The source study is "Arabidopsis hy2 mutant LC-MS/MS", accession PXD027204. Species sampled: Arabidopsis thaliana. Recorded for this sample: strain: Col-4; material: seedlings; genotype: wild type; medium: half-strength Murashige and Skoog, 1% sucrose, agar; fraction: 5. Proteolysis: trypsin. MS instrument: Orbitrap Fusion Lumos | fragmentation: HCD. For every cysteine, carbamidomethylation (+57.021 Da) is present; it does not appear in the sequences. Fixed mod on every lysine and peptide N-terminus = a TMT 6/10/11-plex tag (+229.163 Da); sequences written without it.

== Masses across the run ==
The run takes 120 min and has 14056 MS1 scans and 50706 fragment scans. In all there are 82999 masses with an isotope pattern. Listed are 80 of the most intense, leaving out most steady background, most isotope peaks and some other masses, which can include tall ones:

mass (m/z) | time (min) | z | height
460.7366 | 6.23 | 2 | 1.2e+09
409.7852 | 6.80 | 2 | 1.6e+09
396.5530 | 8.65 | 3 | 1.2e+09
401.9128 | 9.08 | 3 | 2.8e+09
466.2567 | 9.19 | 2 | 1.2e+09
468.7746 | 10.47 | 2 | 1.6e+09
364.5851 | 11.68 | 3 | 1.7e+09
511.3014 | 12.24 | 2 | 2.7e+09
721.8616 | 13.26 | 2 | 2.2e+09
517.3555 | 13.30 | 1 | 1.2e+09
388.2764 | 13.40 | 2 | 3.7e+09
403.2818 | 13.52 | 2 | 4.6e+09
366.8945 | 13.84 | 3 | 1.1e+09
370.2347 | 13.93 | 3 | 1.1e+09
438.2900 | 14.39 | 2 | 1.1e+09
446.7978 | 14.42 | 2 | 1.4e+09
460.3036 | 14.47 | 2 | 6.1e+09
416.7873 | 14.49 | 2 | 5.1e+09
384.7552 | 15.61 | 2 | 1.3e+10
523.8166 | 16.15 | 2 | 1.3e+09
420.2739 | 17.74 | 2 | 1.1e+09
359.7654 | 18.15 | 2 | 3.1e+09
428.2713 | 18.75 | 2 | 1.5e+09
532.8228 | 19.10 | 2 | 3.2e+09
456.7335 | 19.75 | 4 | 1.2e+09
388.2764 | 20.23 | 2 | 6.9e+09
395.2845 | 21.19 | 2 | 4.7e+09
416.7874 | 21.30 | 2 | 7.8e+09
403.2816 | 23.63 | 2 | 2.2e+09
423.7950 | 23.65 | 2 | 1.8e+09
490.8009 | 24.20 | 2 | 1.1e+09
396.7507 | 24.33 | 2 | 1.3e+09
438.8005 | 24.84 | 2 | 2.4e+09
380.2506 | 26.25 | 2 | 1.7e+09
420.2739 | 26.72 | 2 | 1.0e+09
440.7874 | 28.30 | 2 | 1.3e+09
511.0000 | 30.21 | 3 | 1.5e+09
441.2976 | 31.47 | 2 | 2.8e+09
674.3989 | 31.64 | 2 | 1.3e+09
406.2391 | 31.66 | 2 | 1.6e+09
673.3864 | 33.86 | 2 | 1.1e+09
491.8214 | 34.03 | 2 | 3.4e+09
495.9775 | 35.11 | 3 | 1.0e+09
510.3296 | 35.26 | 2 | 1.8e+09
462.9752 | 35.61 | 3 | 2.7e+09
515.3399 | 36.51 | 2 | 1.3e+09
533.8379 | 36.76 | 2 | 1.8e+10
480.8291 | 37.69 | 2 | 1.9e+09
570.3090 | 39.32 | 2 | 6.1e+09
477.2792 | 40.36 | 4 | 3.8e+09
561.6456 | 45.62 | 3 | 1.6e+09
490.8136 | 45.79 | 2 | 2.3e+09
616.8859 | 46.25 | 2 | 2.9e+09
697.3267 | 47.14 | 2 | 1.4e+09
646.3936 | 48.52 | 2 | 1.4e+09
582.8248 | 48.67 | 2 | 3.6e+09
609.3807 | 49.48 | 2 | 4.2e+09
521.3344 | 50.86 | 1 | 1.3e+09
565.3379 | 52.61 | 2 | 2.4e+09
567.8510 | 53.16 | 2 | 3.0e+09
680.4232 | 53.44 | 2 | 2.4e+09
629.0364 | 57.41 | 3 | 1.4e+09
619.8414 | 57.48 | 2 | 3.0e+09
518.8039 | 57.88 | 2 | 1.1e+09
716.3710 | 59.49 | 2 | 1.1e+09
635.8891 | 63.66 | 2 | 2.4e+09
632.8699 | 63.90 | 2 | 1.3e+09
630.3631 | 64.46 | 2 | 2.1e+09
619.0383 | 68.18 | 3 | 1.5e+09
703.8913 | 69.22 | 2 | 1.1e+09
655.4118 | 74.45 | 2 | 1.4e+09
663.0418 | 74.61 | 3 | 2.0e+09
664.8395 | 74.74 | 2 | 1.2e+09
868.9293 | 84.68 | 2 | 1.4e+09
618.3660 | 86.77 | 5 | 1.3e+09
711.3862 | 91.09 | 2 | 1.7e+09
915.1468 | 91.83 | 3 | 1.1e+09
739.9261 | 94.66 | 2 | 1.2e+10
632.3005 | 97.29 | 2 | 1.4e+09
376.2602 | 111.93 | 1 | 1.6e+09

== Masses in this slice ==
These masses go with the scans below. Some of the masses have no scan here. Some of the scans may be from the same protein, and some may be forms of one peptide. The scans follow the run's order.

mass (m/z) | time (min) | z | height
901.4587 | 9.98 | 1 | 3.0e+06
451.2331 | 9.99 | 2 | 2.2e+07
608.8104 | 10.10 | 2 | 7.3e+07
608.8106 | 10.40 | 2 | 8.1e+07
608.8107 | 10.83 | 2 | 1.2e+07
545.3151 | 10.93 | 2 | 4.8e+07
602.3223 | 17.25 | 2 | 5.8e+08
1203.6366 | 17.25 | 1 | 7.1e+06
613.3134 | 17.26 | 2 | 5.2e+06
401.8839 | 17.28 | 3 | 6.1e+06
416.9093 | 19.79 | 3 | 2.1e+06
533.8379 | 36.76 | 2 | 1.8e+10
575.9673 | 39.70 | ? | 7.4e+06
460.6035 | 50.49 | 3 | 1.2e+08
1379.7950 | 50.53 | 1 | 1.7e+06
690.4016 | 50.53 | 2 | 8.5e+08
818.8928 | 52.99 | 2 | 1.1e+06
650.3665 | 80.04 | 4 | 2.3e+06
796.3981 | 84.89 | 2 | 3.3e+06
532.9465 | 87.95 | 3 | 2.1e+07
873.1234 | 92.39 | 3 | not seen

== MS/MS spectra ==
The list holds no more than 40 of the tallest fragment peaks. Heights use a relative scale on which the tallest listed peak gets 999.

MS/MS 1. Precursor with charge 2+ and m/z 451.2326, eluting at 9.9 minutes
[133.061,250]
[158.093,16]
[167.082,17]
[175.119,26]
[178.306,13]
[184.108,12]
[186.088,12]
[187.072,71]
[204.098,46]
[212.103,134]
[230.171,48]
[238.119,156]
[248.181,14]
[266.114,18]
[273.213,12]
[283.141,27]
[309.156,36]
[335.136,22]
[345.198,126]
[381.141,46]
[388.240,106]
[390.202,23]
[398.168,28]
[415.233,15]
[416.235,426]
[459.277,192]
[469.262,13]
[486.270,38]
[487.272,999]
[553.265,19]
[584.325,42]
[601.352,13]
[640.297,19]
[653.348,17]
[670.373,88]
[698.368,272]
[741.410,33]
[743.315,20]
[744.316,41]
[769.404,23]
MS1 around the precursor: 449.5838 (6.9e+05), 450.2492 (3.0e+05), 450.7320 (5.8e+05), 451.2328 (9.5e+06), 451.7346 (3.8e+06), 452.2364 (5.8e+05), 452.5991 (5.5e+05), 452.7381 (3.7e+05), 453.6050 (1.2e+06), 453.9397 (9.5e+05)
Assigned peaks: [(133.061, "y1"), (204.098, "y2"), (345.198, "b1"), (416.235, "b2"), (487.272, "b3"), (584.325, "b4"), (698.368, "b5"), (769.404, "b6"), (186.088, "y2-H2O"), (187.072, "y2-NH3"), (398.168, "y4-NH3"), (469.262, "b3-H2O"), (388.240, "a2"), (459.277, "a3"), (670.373, "a5"), (741.410, "a6"), (184.108, "int(PN-CO)"), (212.103, "int(PN)"), (283.141, "int(APN)"), (230.171, "intact tag")]
Top hit: DAAPNAN
Confidence: 99%
From: Peroxidase 32 (PER32, Q9LHB9) (or a close relative)

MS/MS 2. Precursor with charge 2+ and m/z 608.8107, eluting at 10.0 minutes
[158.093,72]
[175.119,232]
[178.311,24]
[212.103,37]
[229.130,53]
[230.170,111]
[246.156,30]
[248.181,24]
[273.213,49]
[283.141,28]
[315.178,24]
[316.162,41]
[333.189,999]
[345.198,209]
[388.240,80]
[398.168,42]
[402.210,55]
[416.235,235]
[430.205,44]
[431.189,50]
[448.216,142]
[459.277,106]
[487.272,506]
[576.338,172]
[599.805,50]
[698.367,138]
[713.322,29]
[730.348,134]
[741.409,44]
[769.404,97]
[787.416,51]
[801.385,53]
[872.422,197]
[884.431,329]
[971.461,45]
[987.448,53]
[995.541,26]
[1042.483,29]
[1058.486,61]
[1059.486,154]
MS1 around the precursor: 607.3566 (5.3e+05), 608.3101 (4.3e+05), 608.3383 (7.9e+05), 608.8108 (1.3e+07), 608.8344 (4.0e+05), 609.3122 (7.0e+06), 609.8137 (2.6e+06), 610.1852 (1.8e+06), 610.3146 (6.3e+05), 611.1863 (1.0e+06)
Relative to scan 1, this peptide measures about 315.16 Da heavier. Shared peaks include scan 1's b1, b2, b3, b5 and b6. Shifted by that mass: scan 1's y1 to 448.216 (y4 here).
Assigned peaks: [(175.119, "y1"), (246.156, "y2"), (333.189, "y3"), (448.216, "y4"), (730.348, "y7"), (801.385, "y8"), (872.422, "y9"), (345.198, "b1"), (416.235, "b2"), (487.272, "b3"), (698.367, "b5"), (769.404, "b6"), (884.431, "b7"), (971.461, "b8"), (158.093, "y1-NH3"), (229.130, "y2-NH3"), (315.178, "y3-H2O"), (316.162, "y3-NH3"), (430.205, "y4-H2O"), (431.189, "y4-NH3"), (713.322, "y7-NH3"), (388.240, "a2"), (459.277, "a3"), (741.409, "a6"), (599.805, "parent-H2O(2+)"), (212.103, "int(PN)"), (283.141, "int(APN)"), (398.168, "int(PNAN[+0.9840])"), (230.170, "intact tag")]
Top hit: DAAPNAN[+0.9840]SAR
Confidence: 99%
From: Peroxidase 32 (PER32, Q9LHB9) (or a close relative)

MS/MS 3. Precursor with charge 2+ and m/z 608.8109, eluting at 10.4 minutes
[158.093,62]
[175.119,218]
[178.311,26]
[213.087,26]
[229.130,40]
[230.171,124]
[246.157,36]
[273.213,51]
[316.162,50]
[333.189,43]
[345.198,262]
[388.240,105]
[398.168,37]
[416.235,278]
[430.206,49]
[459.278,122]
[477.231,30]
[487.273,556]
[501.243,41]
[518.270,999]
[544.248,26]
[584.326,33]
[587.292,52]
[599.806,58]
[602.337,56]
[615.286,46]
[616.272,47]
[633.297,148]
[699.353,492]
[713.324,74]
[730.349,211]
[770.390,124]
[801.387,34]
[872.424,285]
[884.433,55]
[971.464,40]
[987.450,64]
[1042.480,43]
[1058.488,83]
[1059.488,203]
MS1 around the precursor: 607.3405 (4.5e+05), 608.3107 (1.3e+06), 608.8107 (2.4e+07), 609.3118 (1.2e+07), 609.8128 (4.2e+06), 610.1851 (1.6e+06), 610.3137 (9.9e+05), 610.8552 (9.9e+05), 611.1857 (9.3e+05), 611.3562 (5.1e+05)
Same precursor as scan 2 and at about the same time. A modification may sit on another residue here, which would move the fragments between the two sites. Recurring here: that scan's b7, b8, y1, y2, y3, y7, y8 and y9.
Assigned peaks: [(175.119, "y1"), (246.157, "y2"), (333.189, "y3"), (518.270, "y5"), (633.297, "y6"), (730.349, "y7"), (801.387, "y8"), (872.424, "y9"), (345.198, "b1"), (416.235, "b2"), (487.273, "b3"), (584.326, "b4"), (699.353, "b5"), (770.390, "b6"), (884.433, "b7"), (971.464, "b8"), (158.093, "y1-NH3"), (229.130, "y2-NH3"), (316.162, "y3-NH3"), (430.206, "y4-NH3"), (501.243, "y5-NH3"), (615.286, "y6-H2O"), (616.272, "y6-NH3"), (713.324, "y7-NH3"), (388.240, "a2"), (459.278, "a3"), (599.806, "parent-H2O(2+)"), (213.087, "int(PN[+0.9840])"), (398.168, "int(PN[+0.9840]AN)"), (230.171, "intact tag")]
Top hit: DAAPN[+0.9840]ANSAR
Confidence: 99%
From: Peroxidase 32 (PER32, Q9LHB9) (or a close relative)

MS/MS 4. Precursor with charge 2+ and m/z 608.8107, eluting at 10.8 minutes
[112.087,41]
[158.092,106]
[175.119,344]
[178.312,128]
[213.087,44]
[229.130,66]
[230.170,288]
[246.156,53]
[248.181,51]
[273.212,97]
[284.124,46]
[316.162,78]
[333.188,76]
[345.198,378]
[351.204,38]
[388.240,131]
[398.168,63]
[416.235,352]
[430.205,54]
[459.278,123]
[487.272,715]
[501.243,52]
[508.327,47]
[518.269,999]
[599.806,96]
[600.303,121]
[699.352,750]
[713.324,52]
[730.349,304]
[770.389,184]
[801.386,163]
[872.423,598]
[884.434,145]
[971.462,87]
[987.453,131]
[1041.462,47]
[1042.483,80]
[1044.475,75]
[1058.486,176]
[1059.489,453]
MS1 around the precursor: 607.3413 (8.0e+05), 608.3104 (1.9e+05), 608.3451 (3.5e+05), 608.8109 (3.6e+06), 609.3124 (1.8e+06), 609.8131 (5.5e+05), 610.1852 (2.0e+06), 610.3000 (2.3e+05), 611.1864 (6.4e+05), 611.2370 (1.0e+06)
The same precursor as scan 2. A modification may sit on another residue here, which would move the fragments between the two sites. Shared peaks include scan 2's b7, b8, y1, y2, y3, y7, y8 and y9.
Assigned peaks: [(175.119, "y1"), (246.156, "y2"), (333.188, "y3"), (518.269, "y5"), (730.349, "y7"), (801.386, "y8"), (872.423, "y9"), (345.198, "b1"), (416.235, "b2"), (487.272, "b3"), (699.352, "b5"), (770.389, "b6"), (884.434, "b7"), (971.462, "b8"), (158.092, "y1-NH3"), (229.130, "y2-NH3"), (316.162, "y3-NH3"), (430.205, "y4-NH3"), (501.243, "y5-NH3"), (713.324, "y7-NH3"), (388.240, "a2"), (459.278, "a3"), (599.806, "parent-H2O(2+)"), (600.303, "parent-NH3(2+)"), (213.087, "int(PN[+0.9840])"), (284.124, "int(APN[+0.9840])"), (398.168, "int(PN[+0.9840]AN)"), (112.087, "immonium R-NH3"), (230.170, "intact tag")]
Top hit: DAAPN[+0.9840]ANSAR
Confidence: 99%
From: Peroxidase 32 (PER32, Q9LHB9) (or a close relative)

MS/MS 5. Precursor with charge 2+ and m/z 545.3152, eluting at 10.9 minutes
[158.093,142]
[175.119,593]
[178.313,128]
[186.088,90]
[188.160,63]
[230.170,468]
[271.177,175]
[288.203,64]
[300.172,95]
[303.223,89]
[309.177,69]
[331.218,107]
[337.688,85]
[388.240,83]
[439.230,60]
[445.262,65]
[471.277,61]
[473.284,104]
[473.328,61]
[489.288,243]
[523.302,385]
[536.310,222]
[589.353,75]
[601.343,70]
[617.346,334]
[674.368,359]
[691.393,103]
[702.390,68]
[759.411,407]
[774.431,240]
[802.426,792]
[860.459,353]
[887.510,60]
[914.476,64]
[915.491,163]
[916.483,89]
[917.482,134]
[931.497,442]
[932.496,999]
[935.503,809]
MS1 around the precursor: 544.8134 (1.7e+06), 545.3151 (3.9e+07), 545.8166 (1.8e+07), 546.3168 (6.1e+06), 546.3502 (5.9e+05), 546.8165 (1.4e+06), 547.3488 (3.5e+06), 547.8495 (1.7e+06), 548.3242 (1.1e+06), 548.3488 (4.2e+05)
Assigned peaks: [(175.119, "y1"), (288.203, "y2"), (473.284, "y4"), (601.343, "y5"), (702.390, "y6"), (759.411, "y7"), (331.218, "b1"), (388.240, "b2"), (489.288, "b3"), (617.346, "b4"), (674.368, "b5"), (802.426, "b6"), (158.093, "y1-NH3"), (271.177, "y2-NH3"), (471.277, "b3-H2O"), (303.223, "a1"), (589.353, "a4"), (774.431, "a6"), (536.310, "parent-H2O(2+)"), (186.088, "int(QG)"), (230.170, "intact tag")]
Top hit: TGTQGQIR
Confidence: 99%
From: Peroxidase 32 (PER32, Q9LHB9) (or a close relative)

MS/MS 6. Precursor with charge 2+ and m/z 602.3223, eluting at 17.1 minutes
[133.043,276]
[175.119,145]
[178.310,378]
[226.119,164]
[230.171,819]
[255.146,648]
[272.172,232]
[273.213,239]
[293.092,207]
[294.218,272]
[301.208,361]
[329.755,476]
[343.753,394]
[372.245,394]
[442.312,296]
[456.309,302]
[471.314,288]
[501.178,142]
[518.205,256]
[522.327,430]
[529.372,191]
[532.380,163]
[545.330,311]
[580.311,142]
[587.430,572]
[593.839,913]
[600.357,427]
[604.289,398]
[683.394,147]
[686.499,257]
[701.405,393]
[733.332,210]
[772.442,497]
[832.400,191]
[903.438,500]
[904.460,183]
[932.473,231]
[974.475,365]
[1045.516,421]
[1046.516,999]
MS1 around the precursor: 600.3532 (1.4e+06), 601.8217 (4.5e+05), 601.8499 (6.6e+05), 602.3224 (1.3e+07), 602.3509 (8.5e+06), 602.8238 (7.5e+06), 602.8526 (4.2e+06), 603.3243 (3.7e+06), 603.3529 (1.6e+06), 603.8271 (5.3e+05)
Assigned peaks: [(175.119, "y1"), (272.172, "y2"), (604.289, "y5"), (733.332, "y6"), (832.400, "y7"), (903.438, "y8"), (301.208, "b1"), (372.245, "b2"), (471.314, "b3"), (600.357, "b4"), (701.405, "b5"), (772.442, "b6"), (932.473, "b7"), (255.146, "y2-NH3"), (683.394, "b5-H2O"), (273.213, "a1"), (133.043, "immonium C(cam)"), (230.171, "intact tag")]
Top hit: AAVETACPR
Confidence: 99%
From: Peroxidase 32 (PER32, Q9LHB9)

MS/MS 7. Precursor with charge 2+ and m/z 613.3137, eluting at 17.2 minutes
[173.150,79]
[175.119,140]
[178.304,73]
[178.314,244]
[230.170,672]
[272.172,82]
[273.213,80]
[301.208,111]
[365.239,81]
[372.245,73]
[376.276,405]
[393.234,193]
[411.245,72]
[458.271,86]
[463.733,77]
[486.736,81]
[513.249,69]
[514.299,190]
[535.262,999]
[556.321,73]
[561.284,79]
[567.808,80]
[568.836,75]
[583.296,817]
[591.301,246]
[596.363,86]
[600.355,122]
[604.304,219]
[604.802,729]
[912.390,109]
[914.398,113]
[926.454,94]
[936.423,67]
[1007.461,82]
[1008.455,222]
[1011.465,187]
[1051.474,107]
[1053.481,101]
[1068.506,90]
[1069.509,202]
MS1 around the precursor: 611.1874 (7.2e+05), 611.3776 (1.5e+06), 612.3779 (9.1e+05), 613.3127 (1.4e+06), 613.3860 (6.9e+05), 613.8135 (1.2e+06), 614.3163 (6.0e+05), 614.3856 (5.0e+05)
Assigned peaks: [(175.119, "y1"), (272.172, "y2"), (301.208, "b1"), (372.245, "b2"), (273.213, "a1"), (604.304, "parent-H2O(2+)"), (604.802, "parent-NH3(2+)"), (230.170, "intact tag")]
Top hit: AAVETACPR plus a sodium ion in place of a proton (+21.982 Da), site not determined
Confidence: 30%
From: Peroxidase 32 (PER32, Q9LHB9), if the peptide is right

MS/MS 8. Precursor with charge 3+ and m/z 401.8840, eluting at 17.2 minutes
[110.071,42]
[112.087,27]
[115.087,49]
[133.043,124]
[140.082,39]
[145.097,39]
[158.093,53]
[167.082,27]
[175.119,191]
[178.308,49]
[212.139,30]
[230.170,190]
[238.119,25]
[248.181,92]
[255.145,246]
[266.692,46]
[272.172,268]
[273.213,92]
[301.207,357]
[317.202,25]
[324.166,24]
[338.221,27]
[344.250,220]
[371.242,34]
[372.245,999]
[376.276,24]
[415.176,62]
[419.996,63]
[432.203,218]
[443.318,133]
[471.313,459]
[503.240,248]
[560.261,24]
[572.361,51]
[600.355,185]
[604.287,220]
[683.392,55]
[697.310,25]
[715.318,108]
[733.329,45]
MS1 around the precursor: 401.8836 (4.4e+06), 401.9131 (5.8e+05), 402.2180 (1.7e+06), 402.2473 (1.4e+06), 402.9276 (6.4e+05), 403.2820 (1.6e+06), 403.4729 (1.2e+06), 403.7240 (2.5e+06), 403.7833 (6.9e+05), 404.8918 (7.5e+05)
Same neutral mass as scan 6, at another charge and at about the same time. Recurring here: scan 6's b1, b2, b3, b4, y1, y2, y5 and y6.
Assigned peaks: [(175.119, "y1"), (272.172, "y2"), (432.203, "y3"), (503.240, "y4"), (604.287, "y5"), (733.329, "y6"), (301.207, "b1"), (372.245, "b2"), (471.313, "b3"), (600.355, "b4"), (158.093, "y1-NH3"), (255.145, "y2-NH3"), (415.176, "y3-NH3"), (715.318, "y6-H2O"), (683.392, "b5-H2O"), (273.213, "a1"), (344.250, "a2"), (443.318, "a3"), (572.361, "a4"), (112.087, "immonium R-NH3"), (133.043, "immonium C(cam)"), (230.170, "intact tag")]
Top hit: AAVETACPR
Confidence: 99%
From: Peroxidase 32 (PER32, Q9LHB9)

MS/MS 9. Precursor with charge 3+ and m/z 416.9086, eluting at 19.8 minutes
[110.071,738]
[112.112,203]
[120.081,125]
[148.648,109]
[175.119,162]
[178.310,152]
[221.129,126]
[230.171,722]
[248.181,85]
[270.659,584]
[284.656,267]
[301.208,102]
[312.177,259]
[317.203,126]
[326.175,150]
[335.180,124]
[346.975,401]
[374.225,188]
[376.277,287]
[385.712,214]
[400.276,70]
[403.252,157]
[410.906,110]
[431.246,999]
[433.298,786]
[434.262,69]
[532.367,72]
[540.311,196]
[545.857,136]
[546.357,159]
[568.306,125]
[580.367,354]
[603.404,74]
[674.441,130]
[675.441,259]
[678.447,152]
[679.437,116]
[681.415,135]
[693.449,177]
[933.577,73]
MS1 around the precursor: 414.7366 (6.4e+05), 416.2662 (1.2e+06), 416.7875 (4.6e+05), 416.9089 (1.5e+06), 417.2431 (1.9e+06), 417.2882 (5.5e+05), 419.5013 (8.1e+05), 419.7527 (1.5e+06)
Assigned peaks: [(376.277, "y1"), (433.298, "y2"), (580.367, "y3"), (681.415, "y4"), (317.203, "b1"), (374.225, "b2"), (431.246, "b3"), (568.306, "b4"), (284.656, "b4(2+)"), (335.180, "b5(2+)"), (326.175, "b5-H2O(2+)"), (403.252, "a3"), (540.311, "a4"), (410.906, "parent-H2O(3+)"), (110.071, "immonium H"), (120.081, "immonium F"), (230.171, "intact tag")]
Top hit: SGGHTFGK
Confidence: 99%
From: Peroxidase 32 (PER32, Q9LHB9) (or a close relative)

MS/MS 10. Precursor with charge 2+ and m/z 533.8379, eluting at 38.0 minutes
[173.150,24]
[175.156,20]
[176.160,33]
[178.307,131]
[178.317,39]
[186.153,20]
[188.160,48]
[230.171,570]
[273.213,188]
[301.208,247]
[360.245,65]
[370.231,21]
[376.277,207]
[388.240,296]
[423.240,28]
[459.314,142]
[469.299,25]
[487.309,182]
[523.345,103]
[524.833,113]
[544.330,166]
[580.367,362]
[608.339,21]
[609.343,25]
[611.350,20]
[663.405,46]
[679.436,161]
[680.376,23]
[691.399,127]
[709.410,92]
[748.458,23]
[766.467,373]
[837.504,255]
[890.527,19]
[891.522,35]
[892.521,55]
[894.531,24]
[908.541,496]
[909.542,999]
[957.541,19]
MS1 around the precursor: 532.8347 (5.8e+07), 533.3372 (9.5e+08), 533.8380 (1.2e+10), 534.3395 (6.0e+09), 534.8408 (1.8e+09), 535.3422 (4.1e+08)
Assigned peaks: none made
Top hit: unidentified

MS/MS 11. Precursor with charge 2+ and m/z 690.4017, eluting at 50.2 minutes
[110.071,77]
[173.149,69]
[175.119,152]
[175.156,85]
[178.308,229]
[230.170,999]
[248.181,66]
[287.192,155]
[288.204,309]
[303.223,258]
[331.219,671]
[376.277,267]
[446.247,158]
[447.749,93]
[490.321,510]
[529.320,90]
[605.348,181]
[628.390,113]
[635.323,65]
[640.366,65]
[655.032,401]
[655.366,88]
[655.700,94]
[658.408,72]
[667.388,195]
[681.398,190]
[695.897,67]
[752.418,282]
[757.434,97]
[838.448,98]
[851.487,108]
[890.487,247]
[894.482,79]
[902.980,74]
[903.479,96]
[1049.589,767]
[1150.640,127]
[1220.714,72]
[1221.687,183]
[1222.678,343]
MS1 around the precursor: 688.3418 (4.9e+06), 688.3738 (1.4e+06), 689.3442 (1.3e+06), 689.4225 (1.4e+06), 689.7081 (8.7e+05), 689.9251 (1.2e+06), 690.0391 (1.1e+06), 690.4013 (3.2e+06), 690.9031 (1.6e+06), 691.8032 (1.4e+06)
Assigned peaks: [(376.277, "y1"), (490.321, "y2"), (605.348, "y3"), (752.418, "y4"), (851.487, "y5"), (1049.589, "y7"), (331.219, "b1"), (529.320, "b3"), (628.390, "b4"), (890.487, "b6"), (303.223, "a1"), (681.398, "parent-H2O(2+)"), (230.170, "intact tag")]
Top hit: TPTVFDNK
Confidence: 99%
From: Peroxidase 32 (PER32, Q9LHB9) (or a close relative)

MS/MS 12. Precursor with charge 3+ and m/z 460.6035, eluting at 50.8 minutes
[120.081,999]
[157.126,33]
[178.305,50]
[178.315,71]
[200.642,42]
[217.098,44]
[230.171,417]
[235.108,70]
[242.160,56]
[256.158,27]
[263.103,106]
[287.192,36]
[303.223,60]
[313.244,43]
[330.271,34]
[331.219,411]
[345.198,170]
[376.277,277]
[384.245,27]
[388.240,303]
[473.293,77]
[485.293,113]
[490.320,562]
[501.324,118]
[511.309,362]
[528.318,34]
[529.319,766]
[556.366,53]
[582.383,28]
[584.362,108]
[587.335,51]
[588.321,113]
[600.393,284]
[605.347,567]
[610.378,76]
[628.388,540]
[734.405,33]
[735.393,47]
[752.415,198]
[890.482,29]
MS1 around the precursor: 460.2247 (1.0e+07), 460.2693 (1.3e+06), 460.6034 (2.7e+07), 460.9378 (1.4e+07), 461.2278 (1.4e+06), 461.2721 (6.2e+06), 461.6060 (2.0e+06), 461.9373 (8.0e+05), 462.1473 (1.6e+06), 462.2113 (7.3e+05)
Same neutral mass as scan 11, in a different charge state. The peaks in common include that scan's b1, b3, b4, b6, y1, y2, y3 and y4.
Assigned peaks: [(376.277, "y1"), (490.320, "y2"), (605.347, "y3"), (752.415, "y4"), (331.219, "b1"), (529.319, "b3"), (628.388, "b4"), (890.482, "b6"), (473.293, "y2-NH3"), (587.335, "y3-H2O"), (588.321, "y3-NH3"), (734.405, "y4-H2O"), (735.393, "y4-NH3"), (511.309, "b3-H2O"), (610.378, "b4-H2O"), (303.223, "a1"), (501.324, "a3"), (600.393, "a4"), (235.108, "int(FD-CO)"), (263.103, "int(FD)"), (120.081, "immonium F"), (230.171, "intact tag")]
Top hit: TPTVFDNK
Confidence: 99%
From: Peroxidase 32 (PER32, Q9LHB9) (or a close relative)

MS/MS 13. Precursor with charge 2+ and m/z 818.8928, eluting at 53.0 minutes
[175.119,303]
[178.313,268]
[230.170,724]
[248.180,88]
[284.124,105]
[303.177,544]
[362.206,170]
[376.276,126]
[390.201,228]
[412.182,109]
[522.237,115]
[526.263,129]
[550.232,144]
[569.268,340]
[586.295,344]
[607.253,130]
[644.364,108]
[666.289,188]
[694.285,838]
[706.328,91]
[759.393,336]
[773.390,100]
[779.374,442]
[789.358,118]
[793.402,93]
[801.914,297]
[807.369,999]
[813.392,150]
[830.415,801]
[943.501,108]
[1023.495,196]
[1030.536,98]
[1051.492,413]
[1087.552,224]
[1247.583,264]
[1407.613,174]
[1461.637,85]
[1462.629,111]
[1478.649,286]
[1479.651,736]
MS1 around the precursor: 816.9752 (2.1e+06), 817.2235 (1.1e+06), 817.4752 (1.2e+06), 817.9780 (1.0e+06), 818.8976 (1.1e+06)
Assigned peaks: [(175.119, "y1"), (303.177, "y2"), (586.295, "y5"), (830.415, "y7"), (943.501, "y8"), (1030.536, "y9"), (1087.552, "y10"), (1247.583, "y11"), (390.201, "b1"), (550.232, "b2"), (607.253, "b3"), (694.285, "b4"), (807.369, "b5"), (1051.492, "b7"), (569.268, "y5-NH3"), (813.392, "y7-NH3"), (789.358, "b5-H2O"), (362.206, "a1"), (522.237, "a2"), (666.289, "a4"), (779.374, "a5"), (1023.495, "a7"), (284.124, "int(PGE)"), (412.182, "int(PGEQ)"), (230.170, "intact tag")]
Top hit: CCGSIPFPGEQR
Confidence: 99%
From: K Homology domain-containing protein (At3g16230, A0A384KSP6)

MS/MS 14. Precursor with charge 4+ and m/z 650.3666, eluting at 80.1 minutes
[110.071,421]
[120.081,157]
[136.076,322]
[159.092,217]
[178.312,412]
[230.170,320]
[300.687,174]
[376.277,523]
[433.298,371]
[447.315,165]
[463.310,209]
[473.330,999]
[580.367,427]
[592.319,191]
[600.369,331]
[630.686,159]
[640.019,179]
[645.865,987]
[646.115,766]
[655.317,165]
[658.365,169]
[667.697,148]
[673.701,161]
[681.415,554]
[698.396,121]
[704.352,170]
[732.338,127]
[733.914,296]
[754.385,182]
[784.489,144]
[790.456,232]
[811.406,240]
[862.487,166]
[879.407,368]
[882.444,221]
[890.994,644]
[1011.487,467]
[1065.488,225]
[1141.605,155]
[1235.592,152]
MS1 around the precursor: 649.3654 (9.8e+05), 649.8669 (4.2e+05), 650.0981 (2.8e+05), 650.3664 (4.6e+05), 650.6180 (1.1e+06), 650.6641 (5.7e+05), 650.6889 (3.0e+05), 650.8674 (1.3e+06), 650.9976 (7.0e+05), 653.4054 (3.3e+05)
Relative to scan 9, this peptide measures about 1349.73 Da heavier. Shared peaks include scan 9's y1, y2, y3 and y4.
Assigned peaks: [(376.277, "y1"), (433.298, "y2"), (580.367, "y3"), (681.415, "y4"), (592.319, "b9(2+)"), (698.396, "b11(2+)"), (733.914, "b12(2+)"), (790.456, "b13(2+)"), (862.487, "b15(2+)"), (890.994, "b16(2+)"), (640.019, "b17(3+)"), (673.701, "b18(3+)"), (645.865, "parent-H2O(4+)"), (646.115, "parent-NH3(4+)"), (110.071, "immonium H"), (120.081, "immonium F"), (230.170, "intact tag")]
Top hit: NVGLDRPSDLVALSGGHTFGK
Confidence: 99%
From: Peroxidase 32 (PER32, Q9LHB9) (or a close relative)

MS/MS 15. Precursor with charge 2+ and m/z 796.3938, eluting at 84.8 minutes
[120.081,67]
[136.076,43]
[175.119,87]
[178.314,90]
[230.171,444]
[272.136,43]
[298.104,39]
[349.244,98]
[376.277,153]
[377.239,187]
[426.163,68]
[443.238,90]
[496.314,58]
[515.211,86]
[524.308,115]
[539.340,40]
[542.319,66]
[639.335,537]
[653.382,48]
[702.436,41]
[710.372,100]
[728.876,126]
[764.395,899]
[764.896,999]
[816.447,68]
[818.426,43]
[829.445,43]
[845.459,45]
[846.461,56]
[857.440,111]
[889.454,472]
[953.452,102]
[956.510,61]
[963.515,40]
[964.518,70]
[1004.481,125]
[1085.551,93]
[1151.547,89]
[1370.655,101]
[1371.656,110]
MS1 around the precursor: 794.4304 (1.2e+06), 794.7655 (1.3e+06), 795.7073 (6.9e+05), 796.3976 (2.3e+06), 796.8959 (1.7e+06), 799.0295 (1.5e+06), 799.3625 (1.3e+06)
Assigned peaks: [(175.119, "y1"), (953.452, "y8"), (377.239, "b1"), (524.308, "b2"), (639.335, "b3"), (710.372, "b4"), (857.440, "b5"), (956.510, "b6"), (1085.551, "b7"), (272.136, "y2-NH3"), (443.238, "y4-CH4SO"), (889.454, "y8-CH4SO"), (1004.481, "y9-CH4SO"), (1151.547, "y10-CH4SO"), (349.244, "a1"), (496.314, "a2"), (829.445, "a5"), (764.395, "parent-CH4SO(2+)"), (120.081, "immonium F"), (230.171, "intact tag"), (764.896, "parent-CH4SO(2+) M+1")]
Top hit: FFN[+0.9840]AFVEAM[+15.9949]NR
Confidence: 99%
From: Peroxidase 32 (PER32, Q9LHB9) (or a close relative)

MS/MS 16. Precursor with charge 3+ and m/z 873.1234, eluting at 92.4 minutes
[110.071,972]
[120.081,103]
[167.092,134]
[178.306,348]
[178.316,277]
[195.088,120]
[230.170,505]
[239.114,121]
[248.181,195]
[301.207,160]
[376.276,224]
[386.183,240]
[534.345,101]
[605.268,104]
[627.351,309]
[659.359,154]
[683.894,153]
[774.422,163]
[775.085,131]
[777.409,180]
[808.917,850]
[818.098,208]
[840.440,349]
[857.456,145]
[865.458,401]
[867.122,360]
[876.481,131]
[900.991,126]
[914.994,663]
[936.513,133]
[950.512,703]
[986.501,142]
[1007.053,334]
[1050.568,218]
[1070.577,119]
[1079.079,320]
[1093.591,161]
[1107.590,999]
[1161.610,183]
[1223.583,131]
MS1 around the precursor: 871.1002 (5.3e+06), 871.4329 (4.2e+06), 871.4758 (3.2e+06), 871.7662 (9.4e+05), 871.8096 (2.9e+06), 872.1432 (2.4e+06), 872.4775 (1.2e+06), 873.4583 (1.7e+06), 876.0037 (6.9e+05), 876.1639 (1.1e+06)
Assigned peaks: [(605.268, "y6"), (301.207, "b1"), (777.409, "b5"), (876.481, "b6"), (1161.610, "b9"), (659.359, "b10(2+)"), (808.917, "b13(2+)"), (865.458, "b14(2+)"), (914.994, "b15(2+)"), (950.512, "b16(2+)"), (1007.053, "b17(2+)"), (1050.568, "b18(2+)"), (1079.079, "b19(2+)"), (1107.590, "b20(2+)"), (386.183, "y3-H2O"), (867.122, "parent-H2O(3+)"), (167.092, "int(GH-CO)"), (195.088, "int(GH)"), (239.114, "int(HT)"), (110.071, "immonium H"), (120.081, "immonium F"), (230.170, "intact tag")]
Top hit: ASFQNVGLDRPSDLVALSGGHTF
Confidence: 99%
From: Peroxidase 32 (PER32, Q9LHB9)

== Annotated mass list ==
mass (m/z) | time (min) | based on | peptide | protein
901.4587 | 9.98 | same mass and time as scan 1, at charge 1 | DAAPNAN | PER32 (or a close relative)
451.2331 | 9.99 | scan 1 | DAAPNAN | PER32 (or a close relative)
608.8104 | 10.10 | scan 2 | DAAPNAN[+0.9840]SAR | PER32 (or a close relative)
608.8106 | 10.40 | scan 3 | DAAPN[+0.9840]ANSAR | PER32 (or a close relative)
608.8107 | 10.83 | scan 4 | DAAPN[+0.9840]ANSAR | PER32 (or a close relative)
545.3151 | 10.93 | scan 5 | TGTQGQIR | PER32 (or a close relative)
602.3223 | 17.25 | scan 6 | AAVETACPR | PER32
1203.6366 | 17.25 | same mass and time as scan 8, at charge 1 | AAVETACPR | PER32
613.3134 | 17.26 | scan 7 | AAVETACPR plus a sodium ion in place of a proton (+21.982 Da), site not determined (only a guess) | PER32, if the peptide is right
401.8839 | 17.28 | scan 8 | AAVETACPR | PER32
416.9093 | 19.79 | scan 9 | SGGHTFGK | PER32 (or a close relative)
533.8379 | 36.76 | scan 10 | unknown | -
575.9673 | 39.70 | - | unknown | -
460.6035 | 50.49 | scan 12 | TPTVFDNK | PER32 (or a close relative)
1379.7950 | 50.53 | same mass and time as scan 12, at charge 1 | TPTVFDNK | PER32 (or a close relative)
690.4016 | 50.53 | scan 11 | TPTVFDNK | PER32 (or a close relative)
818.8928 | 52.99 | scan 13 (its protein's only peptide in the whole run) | CCGSIPFPGEQR | K Homology domain-containing protein (A0A384KSP6) (rests on one peptide)
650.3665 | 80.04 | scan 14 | NVGLDRPSDLVALSGGHTFGK | PER32 (or a close relative)
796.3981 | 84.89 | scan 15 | FFN[+0.9840]AFVEAM[+15.9949]NR | PER32 (or a close relative)
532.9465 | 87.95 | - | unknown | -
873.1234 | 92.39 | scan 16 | ASFQNVGLDRPSDLVALSGGHTF | PER32

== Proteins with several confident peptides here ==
- Scans 1, 2, 3, 4, 5, 6, 8, 9, 11, 12, 14, 15 and 16: 9 peptides of Peroxidase 32 (PER32, Q9LHB9). These scans cover residues 95-104, 114-122, 179-203, 254-261, 302-312 and 320-327 of its 352 residues. 7 of the peptides could also come from a close relative. Scan 7 may belong here too.